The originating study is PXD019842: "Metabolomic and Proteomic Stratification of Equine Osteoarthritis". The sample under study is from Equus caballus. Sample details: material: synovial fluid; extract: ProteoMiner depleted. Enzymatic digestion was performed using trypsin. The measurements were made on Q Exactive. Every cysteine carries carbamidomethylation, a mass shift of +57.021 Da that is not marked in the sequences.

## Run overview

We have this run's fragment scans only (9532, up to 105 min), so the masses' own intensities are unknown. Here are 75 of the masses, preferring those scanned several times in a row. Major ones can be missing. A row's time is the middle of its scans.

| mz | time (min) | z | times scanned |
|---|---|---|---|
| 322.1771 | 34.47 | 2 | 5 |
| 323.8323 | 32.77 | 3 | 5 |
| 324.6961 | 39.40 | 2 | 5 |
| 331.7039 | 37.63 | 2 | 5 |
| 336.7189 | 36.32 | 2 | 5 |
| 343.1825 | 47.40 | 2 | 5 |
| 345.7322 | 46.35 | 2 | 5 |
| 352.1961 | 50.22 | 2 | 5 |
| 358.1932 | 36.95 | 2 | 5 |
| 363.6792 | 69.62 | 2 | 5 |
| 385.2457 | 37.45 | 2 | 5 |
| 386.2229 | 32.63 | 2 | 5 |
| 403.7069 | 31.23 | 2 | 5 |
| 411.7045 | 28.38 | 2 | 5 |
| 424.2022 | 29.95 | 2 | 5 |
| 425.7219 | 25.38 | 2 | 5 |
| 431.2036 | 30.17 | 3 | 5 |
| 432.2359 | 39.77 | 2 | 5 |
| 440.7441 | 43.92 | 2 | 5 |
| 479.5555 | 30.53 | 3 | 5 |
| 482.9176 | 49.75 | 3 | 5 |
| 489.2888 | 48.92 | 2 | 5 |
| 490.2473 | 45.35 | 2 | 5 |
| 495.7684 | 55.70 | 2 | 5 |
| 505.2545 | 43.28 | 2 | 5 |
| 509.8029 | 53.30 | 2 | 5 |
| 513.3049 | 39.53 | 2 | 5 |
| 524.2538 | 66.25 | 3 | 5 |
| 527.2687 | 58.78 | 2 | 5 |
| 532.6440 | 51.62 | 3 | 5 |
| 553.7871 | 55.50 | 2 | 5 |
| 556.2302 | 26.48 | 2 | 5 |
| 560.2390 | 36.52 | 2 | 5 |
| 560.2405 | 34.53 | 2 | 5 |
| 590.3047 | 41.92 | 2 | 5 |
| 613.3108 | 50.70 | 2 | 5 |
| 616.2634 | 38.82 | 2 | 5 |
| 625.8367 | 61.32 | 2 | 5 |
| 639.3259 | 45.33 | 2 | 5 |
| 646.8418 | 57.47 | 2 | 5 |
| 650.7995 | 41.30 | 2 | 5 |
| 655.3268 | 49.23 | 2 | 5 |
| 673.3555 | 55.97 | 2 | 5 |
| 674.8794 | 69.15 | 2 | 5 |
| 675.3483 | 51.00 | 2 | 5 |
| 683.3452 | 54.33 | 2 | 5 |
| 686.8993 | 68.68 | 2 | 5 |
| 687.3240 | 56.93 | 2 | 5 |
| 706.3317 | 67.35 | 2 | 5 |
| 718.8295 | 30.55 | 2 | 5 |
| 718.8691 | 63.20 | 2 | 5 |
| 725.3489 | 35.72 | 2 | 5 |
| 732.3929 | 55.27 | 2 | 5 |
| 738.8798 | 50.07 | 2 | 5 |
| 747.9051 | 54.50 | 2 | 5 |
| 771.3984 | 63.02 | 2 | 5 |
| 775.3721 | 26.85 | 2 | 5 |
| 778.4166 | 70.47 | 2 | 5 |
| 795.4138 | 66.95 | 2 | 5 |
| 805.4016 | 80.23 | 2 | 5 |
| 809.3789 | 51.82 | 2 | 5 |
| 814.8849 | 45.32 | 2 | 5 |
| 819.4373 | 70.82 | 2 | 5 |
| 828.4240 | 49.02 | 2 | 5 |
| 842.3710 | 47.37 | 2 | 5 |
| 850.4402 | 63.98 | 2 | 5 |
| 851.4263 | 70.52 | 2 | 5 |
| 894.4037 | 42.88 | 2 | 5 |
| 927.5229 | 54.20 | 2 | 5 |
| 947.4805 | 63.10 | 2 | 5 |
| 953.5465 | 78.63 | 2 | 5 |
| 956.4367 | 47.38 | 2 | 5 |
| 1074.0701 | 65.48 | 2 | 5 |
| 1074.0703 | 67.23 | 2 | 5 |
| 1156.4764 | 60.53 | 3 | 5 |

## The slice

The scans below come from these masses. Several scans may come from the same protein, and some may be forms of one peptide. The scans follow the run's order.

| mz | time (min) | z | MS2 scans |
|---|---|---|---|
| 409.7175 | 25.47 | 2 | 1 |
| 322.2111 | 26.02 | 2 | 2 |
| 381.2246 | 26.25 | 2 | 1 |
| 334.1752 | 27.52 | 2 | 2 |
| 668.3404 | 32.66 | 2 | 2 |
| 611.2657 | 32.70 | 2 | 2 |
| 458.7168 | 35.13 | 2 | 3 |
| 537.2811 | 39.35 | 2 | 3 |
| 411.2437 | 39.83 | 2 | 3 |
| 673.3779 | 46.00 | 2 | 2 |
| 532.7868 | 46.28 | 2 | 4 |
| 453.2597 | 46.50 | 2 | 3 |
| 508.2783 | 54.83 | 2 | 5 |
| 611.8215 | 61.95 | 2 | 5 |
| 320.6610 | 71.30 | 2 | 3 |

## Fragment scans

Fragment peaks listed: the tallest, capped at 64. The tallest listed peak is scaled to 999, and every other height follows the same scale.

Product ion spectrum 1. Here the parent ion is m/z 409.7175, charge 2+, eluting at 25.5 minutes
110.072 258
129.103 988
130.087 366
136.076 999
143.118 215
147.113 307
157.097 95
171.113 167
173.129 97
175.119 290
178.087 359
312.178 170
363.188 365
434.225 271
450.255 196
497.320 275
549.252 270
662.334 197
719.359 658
Annotation:
129.103 → a2
130.087 → y1-NH3
143.118 → internal GL-CO
147.113 → y1
157.097 → b2
171.113 → internal GL
363.188 → y3
434.225 → y4
549.252 → y5
662.334 → y6
719.359 → y7
Putative peptide: VGLDASEK, 99%
From: Glucosylceramidase (GBA1, F6WDY8)

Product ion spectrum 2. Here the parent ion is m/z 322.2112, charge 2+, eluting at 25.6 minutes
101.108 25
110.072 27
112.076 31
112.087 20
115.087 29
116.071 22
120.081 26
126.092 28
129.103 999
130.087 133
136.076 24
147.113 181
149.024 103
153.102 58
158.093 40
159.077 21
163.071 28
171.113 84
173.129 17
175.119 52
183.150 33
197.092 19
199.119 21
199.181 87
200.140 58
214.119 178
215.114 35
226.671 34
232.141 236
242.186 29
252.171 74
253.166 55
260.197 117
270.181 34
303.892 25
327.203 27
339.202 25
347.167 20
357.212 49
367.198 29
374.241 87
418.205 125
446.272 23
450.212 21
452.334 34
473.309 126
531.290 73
Annotation:
101.108 → K immonium
129.103 → y1-H2O
130.087 → y1-NH3
147.113 → y1
153.102 → b2-H2O
171.113 → b2
214.119 → internal VGG
242.186 → a3
252.171 → b3-H2O
260.197 → y2
270.181 → b3
327.203 → b4
357.212 → y4-NH3
374.241 → y4
473.309 → y5
Putative peptide: GLVGGLK, 98%
From: Ran-binding protein 3 (RANBP3, A0A3Q2H7Y4)

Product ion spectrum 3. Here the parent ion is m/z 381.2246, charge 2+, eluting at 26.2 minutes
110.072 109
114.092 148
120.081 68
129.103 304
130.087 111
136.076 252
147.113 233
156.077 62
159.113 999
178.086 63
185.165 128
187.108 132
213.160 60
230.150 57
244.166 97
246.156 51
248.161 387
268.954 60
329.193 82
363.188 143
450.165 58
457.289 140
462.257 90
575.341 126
Annotation:
129.103 → y1-H2O
130.087 → y1-NH3
147.113 → y1
159.113 → a2
185.165 → internal VI-CO
187.108 → b2
213.160 → internal VI
230.150 → y2-H2O
248.161 → y2
329.193 → y6-NH3^2+
363.188 → y3
462.257 → y4
575.341 → y5
Putative peptide: SVIVDTK, 99%
From: Prolow-density lipoprotein receptor-related protein 1 (LRP1, F6PMY4)

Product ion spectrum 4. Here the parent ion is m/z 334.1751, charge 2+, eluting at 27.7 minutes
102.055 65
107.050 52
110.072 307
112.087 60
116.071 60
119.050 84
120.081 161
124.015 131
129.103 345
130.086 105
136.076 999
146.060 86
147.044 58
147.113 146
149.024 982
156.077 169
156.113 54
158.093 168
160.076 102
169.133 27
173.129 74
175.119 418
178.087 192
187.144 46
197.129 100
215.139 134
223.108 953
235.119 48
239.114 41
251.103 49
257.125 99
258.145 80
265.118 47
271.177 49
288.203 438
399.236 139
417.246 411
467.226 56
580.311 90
Annotation: no ion series assigned
Putative peptide: unknown

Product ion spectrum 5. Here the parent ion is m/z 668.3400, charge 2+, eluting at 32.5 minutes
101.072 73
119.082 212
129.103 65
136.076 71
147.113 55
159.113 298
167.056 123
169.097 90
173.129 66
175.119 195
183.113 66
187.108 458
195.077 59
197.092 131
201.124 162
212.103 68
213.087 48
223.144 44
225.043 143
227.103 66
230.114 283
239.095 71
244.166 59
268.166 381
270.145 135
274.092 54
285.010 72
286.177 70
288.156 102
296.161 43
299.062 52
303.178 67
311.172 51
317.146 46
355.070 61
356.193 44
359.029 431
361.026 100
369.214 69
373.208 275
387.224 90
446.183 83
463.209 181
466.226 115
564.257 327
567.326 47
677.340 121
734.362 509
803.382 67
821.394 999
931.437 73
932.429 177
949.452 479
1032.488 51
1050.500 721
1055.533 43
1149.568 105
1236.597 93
Annotation:
101.072 → Q immonium
159.113 → a2
169.097 → b2-H2O
173.129 → internal VT-CO
175.119 → y1
183.113 → internal VT-H2O
187.108 → b2
201.124 → internal VT
212.103 → internal TQ-H2O
230.114 → internal TQ
268.166 → b3-H2O
270.145 → internal SVT-H2O
286.177 → b3
288.156 → internal SVT
303.178 → y2
317.146 → internal TQS
369.214 → b4-H2O
387.224 → b4
446.183 → y3-NH3
463.209 → y3
466.226 → y8-H2O^2+
564.257 → y4
677.340 → y5
734.362 → y6
803.382 → y7-H2O
821.394 → y7
931.437 → y8-H2O
932.429 → y8-NH3
949.452 → y8
1032.488 → y9-H2O
1050.500 → y9
1149.568 → y10
1236.597 → y11
Putative peptide: VSVTQSGLTCQR, 99%
From: Plasminogen (PLG, A0A9L0SQ87)

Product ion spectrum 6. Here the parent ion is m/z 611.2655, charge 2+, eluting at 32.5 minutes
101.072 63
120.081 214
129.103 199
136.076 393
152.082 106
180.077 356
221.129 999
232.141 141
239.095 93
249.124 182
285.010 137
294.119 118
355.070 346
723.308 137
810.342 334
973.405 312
Annotation:
120.081 → F immonium
136.076 → Y immonium
221.129 → a2
232.141 → y2
249.124 → b2
723.308 → y6
810.342 → y7
973.405 → y8
Putative peptide: TFYSCTTEGR, 90%
From: Fibronectin (FN1, Q28377)

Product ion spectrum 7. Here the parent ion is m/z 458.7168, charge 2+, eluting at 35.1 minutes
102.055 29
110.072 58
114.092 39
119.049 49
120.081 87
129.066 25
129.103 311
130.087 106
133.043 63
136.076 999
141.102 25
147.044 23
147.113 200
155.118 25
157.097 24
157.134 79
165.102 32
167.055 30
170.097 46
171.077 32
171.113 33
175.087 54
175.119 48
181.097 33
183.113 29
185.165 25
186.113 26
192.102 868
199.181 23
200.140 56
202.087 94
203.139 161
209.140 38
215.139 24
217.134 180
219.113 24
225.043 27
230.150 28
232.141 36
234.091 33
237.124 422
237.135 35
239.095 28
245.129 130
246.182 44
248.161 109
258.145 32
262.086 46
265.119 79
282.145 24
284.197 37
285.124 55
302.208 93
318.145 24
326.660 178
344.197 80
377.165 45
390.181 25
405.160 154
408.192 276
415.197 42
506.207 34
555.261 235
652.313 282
Annotation:
120.081 → F immonium
129.103 → y1-H2O
130.087 → y1-NH3
133.043 → C(cam) immonium
136.076 → Y immonium
147.113 → y1
217.134 → internal PF-CO
230.150 → y2-H2O
234.091 → internal CT-CO
237.124 → a2
245.129 → internal PF
248.161 → y2
262.086 → internal CT
265.119 → b2
318.145 → y5-NH3^2+
326.660 → y5^2+
390.181 → y3-H2O
405.160 → internal PFC
408.192 → y3
506.207 → internal TPFC
555.261 → y4
652.313 → y5
Putative peptide: YTPFCTK, 99%
From: Complement component 4 binding protein alpha (C4BPA, A0A3Q2HVB6)

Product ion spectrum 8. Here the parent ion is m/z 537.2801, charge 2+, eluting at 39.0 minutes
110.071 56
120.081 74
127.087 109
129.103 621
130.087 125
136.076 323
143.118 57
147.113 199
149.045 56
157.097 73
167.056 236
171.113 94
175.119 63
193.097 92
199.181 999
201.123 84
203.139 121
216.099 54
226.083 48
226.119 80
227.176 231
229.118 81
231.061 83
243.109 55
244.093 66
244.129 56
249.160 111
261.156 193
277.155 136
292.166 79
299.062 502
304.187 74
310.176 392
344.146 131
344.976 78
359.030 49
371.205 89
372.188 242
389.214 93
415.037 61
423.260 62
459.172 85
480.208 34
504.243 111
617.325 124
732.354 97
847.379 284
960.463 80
Annotation:
129.103 → y1-H2O
130.087 → y1-NH3
147.113 → y1
199.181 → a2
227.176 → b2
244.129 → y2-NH3
261.156 → y2
344.146 → internal LDD
371.205 → y3-H2O
372.188 → y3-NH3
389.214 → y3
459.172 → internal DDLD
504.243 → y4
617.325 → y5
732.354 → y6
847.379 → y7
960.463 → y8
Putative peptide: LLDDLDQNK, 99%
From: Protein S100-A6 (S100A6, O77691)

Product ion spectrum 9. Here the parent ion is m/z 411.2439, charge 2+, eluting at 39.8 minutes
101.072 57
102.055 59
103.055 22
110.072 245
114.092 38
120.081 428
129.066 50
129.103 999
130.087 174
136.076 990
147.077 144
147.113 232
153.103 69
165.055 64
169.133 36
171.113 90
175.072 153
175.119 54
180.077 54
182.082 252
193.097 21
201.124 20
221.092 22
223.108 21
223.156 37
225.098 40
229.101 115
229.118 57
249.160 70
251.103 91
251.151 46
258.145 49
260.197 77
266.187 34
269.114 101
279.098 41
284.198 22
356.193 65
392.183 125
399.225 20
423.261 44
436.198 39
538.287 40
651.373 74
Annotation:
129.103 → y1-H2O
130.087 → y1-NH3
136.076 → Y immonium
147.113 → y1
153.103 → b2-H2O
171.113 → b2
260.197 → y2
266.187 → b3-H2O
284.198 → b3
392.183 → internal IN(+0.98)Y
399.225 → b4
423.261 → y3
538.287 → y4
651.373 → y5
Putative peptide: GIIN(+0.98)YLK, 99%
From: Aminopeptidase (ERAP2, F6RHC5)

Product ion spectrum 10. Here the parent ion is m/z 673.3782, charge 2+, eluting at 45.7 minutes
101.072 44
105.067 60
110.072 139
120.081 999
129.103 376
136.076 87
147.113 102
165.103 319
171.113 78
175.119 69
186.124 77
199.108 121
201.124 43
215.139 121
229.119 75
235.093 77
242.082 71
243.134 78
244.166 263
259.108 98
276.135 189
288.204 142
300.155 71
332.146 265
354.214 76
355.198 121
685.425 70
Annotation: no ion series assigned
Putative peptide: no peptide assigned

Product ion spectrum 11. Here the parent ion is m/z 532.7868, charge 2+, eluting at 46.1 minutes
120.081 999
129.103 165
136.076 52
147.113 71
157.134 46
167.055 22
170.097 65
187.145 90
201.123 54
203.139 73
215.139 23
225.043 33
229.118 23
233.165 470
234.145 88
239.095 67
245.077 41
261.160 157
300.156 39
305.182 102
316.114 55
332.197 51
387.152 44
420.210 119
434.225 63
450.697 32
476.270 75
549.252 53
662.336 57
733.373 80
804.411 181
Annotation:
120.081 → F immonium
129.103 → y1-H2O
147.113 → y1
201.123 → internal ID-CO
229.118 → internal ID
233.165 → a2
234.145 → y2
245.077 → internal DE
261.160 → b2
300.156 → internal AID
305.182 → y3
316.114 → internal DEA
332.197 → b3
434.225 → y4
549.252 → y5
662.336 → y6
733.373 → y7
804.411 → y8
Putative peptide: FLAAIDEASK, 99%
From: Apolipoprotein A-I (APOA1, A0A9L0RR06)

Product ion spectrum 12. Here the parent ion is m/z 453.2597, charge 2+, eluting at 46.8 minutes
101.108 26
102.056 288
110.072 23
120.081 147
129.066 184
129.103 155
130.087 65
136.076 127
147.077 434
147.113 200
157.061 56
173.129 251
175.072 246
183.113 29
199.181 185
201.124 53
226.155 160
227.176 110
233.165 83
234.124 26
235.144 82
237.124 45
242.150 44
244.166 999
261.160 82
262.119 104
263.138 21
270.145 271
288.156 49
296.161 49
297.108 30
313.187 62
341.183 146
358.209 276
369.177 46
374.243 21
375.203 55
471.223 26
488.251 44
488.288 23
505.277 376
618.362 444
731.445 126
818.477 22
Annotation:
101.108 → K immonium
120.081 → F immonium
129.103 → y1-H2O
130.087 → y1-NH3
147.077 → a2
147.113 → y1
157.061 → b2-H2O
173.129 → internal SL-CO
175.072 → b2
183.113 → internal SL-H2O
199.181 → internal LL-CO
201.124 → internal SL
226.155 → y2-H2O
227.176 → internal LL
233.165 → internal LF-CO
234.124 → internal FN-CO
244.166 → y2
261.160 → internal LF
262.119 → internal FN
270.145 → b3-H2O
288.156 → b3
341.183 → y3-NH3
358.209 → y3
374.243 → internal LLF
375.203 → internal LFN
488.251 → y4-NH3
488.288 → internal LLFN
505.277 → y4
618.362 → y5
731.445 → y6
818.477 → y7
Putative peptide: SSLLFNPK, 99%
From: Clusterin (CLU, Q29482)

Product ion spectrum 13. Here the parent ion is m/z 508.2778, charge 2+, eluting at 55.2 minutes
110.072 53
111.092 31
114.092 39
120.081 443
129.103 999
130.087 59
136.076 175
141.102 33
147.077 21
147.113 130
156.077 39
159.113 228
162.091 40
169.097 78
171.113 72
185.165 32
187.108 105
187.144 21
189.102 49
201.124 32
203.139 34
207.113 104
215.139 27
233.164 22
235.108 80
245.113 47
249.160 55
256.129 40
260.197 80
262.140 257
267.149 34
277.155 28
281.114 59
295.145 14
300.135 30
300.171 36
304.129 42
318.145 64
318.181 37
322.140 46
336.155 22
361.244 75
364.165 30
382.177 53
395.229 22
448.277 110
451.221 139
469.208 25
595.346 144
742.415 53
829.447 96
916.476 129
Annotation:
120.081 → F immonium
129.103 → y1-H2O
130.087 → y1-NH3
147.113 → y1
159.113 → a2
169.097 → b2-H2O
187.108 → b2
256.129 → b3-H2O
260.197 → y2
304.129 → internal SSF-H2O
318.145 → internal FST-H2O
322.140 → internal SSF
336.155 → internal FST
361.244 → y3
364.165 → internal SFF-H2O
382.177 → internal SFF
448.277 → y4
469.208 → internal SSFF
595.346 → y5
742.415 → y6
829.447 → y7
916.476 → y8
Putative peptide: VSSFFSTLK, 99%
From: Apolipoprotein A-IV (APOA4, A0A5F5PEE6)

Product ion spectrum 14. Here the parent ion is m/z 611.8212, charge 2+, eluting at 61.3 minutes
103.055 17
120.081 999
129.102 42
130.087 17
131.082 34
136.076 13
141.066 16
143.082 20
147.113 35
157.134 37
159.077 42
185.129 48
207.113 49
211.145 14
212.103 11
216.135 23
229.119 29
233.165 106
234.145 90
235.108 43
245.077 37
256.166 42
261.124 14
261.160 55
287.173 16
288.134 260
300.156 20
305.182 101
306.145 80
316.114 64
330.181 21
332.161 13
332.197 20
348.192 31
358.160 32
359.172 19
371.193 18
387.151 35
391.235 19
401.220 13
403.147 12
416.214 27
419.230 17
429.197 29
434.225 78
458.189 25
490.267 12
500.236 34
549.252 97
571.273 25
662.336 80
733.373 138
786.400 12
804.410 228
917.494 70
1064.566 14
Against scan 11, the neutral mass is about 158.07 Da heavier. Recurring here: scan 11's y1, y2, y3, y4, y5, y6, y7 and y8. Moved by the same mass: scan 11's b2 to 419.230 (b4 here), b3 to 490.267 (b5 here).
Annotation:
120.081 → F immonium
129.102 → y1-H2O
130.087 → y1-NH3
131.082 → a2
141.066 → b2-H2O
143.082 → internal AA
147.113 → y1
157.134 → internal LA-CO
159.077 → b2
185.129 → internal LA
207.113 → internal SF-CO
216.135 → y2-H2O
229.119 → internal ID
233.165 → internal FL-CO
234.145 → y2
235.108 → internal SF
245.077 → internal DE
256.166 → internal LAA
261.160 → internal FL
287.173 → y3-H2O
288.134 → b3-H2O
300.156 → internal AID
305.182 → y3
306.145 → b3
316.114 → internal DEA
330.181 → internal SFL-H2O
332.197 → internal FLA
348.192 → internal SFL
358.160 → internal IDE
371.193 → internal AAID
391.235 → a4
401.220 → b4-H2O
403.147 → internal DEAS
416.214 → y4-H2O
419.230 → b4
429.197 → internal AIDE
434.225 → y4
490.267 → b5
549.252 → y5
662.336 → y6
733.373 → y7
786.400 → y8-H2O
804.410 → y8
917.494 → y9
1064.566 → y10
Putative peptide: ASFLAAIDEASK, 99%
From: Apolipoprotein A-I (APOA1, A0A9L0RR06)

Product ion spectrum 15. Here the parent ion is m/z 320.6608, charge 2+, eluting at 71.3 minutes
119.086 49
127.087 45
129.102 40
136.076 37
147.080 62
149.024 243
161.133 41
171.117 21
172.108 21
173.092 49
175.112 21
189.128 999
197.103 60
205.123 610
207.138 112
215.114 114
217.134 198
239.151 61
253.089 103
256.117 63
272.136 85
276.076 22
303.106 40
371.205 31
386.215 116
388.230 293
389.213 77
Annotation: no ion series assigned
Putative peptide: unassigned

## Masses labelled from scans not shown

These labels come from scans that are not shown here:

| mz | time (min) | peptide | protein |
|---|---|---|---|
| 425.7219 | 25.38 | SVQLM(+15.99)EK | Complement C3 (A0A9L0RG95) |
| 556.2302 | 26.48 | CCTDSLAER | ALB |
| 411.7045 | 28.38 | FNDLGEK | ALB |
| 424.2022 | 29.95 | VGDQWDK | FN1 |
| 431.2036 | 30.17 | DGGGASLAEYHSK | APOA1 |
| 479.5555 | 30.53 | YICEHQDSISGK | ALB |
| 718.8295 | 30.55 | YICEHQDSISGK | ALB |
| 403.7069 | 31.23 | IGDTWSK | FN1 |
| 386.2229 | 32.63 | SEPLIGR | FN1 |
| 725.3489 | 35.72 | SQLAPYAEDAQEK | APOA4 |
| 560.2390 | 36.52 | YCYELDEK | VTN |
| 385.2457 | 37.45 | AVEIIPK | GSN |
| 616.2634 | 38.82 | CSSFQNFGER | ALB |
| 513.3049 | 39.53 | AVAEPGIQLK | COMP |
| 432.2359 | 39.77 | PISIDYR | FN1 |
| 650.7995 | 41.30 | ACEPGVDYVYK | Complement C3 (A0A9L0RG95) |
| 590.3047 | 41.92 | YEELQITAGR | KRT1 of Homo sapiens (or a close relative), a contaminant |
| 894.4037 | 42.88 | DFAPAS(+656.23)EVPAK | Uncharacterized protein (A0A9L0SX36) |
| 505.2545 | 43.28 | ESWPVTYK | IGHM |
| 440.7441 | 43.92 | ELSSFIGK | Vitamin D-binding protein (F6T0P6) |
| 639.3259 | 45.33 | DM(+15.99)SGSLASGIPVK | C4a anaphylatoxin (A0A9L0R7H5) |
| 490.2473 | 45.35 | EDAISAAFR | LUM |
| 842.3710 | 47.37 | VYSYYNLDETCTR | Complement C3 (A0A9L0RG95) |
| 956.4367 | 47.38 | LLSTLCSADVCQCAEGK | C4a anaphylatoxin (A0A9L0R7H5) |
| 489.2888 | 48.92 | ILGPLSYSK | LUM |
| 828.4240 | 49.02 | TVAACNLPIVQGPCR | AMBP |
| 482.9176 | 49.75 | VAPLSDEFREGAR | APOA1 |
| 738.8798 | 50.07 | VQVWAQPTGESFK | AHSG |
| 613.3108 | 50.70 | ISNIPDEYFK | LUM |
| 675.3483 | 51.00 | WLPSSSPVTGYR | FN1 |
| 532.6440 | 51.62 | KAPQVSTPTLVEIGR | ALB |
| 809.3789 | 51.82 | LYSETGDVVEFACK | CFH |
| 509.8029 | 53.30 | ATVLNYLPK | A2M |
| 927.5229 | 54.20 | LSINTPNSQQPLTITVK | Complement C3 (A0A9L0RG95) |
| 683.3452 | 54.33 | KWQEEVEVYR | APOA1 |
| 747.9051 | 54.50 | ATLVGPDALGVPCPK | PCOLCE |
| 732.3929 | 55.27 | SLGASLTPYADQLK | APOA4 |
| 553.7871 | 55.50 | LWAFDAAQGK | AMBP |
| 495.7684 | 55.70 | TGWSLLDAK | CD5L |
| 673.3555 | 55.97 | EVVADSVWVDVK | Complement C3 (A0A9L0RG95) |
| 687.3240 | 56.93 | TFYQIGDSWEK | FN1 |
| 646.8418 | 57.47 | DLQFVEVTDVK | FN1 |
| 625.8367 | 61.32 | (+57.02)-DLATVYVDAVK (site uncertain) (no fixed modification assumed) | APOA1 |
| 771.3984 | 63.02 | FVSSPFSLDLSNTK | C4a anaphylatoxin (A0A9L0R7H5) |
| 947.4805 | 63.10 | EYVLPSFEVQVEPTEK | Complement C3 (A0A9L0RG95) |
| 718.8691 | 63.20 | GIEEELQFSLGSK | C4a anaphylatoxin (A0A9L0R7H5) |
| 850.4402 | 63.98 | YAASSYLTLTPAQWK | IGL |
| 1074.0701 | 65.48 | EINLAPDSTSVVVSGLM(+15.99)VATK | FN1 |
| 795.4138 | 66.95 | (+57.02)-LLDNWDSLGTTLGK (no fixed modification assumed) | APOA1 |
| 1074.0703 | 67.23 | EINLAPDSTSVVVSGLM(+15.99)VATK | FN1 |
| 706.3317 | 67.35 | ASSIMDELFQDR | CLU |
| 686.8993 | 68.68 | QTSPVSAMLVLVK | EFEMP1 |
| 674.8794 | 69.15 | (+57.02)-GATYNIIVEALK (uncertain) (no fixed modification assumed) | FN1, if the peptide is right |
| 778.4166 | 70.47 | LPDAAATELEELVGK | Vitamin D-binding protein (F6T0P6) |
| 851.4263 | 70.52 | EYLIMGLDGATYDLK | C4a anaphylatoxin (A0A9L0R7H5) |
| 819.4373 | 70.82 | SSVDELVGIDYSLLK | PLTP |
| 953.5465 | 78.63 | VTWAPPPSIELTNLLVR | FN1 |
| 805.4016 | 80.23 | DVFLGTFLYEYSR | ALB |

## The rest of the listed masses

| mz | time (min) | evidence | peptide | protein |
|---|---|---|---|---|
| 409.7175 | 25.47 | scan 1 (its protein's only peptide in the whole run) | VGLDASEK | GBA1 (rests on one peptide) |
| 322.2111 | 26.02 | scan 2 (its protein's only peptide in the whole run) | GLVGGLK | RANBP3 (rests on one peptide) |
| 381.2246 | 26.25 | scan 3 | SVIVDTK | LRP1 |
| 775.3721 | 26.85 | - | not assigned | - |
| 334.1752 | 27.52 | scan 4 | not assigned | - |
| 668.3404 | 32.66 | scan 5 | VSVTQSGLTCQR | PLG |
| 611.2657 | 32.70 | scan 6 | TFYSCTTEGR | FN1 |
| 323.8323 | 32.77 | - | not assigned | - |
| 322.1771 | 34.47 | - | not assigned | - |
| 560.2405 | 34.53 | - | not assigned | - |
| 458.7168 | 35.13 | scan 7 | YTPFCTK | C4BPA |
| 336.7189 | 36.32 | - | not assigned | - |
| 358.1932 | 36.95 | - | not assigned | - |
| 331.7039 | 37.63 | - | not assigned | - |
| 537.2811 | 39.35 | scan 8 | LLDDLDQNK | S100A6 |
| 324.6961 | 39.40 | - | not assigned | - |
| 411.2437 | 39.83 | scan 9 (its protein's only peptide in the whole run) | GIIN(+0.98)YLK | ERAP2 (rests on one peptide) |
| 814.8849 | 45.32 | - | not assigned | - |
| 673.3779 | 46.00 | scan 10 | not assigned | - |
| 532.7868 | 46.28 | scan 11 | FLAAIDEASK | APOA1 |
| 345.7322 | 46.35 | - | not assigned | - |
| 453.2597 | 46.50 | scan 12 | SSLLFNPK | CLU |
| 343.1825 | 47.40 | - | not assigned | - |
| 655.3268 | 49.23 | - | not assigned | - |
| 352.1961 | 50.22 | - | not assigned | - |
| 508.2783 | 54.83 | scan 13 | VSSFFSTLK | APOA4 |
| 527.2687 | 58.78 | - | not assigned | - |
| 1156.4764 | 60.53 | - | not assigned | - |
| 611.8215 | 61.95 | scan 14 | ASFLAAIDEASK | APOA1 |
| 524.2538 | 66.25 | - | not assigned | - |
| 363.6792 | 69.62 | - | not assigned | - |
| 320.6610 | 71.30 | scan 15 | not assigned | - |

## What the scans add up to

- Scans 11 and 14: 2 peptides of Apolipoprotein A-I (APOA1, A0A9L0RR06). These scans cover residues 235-246 of its 251 residues.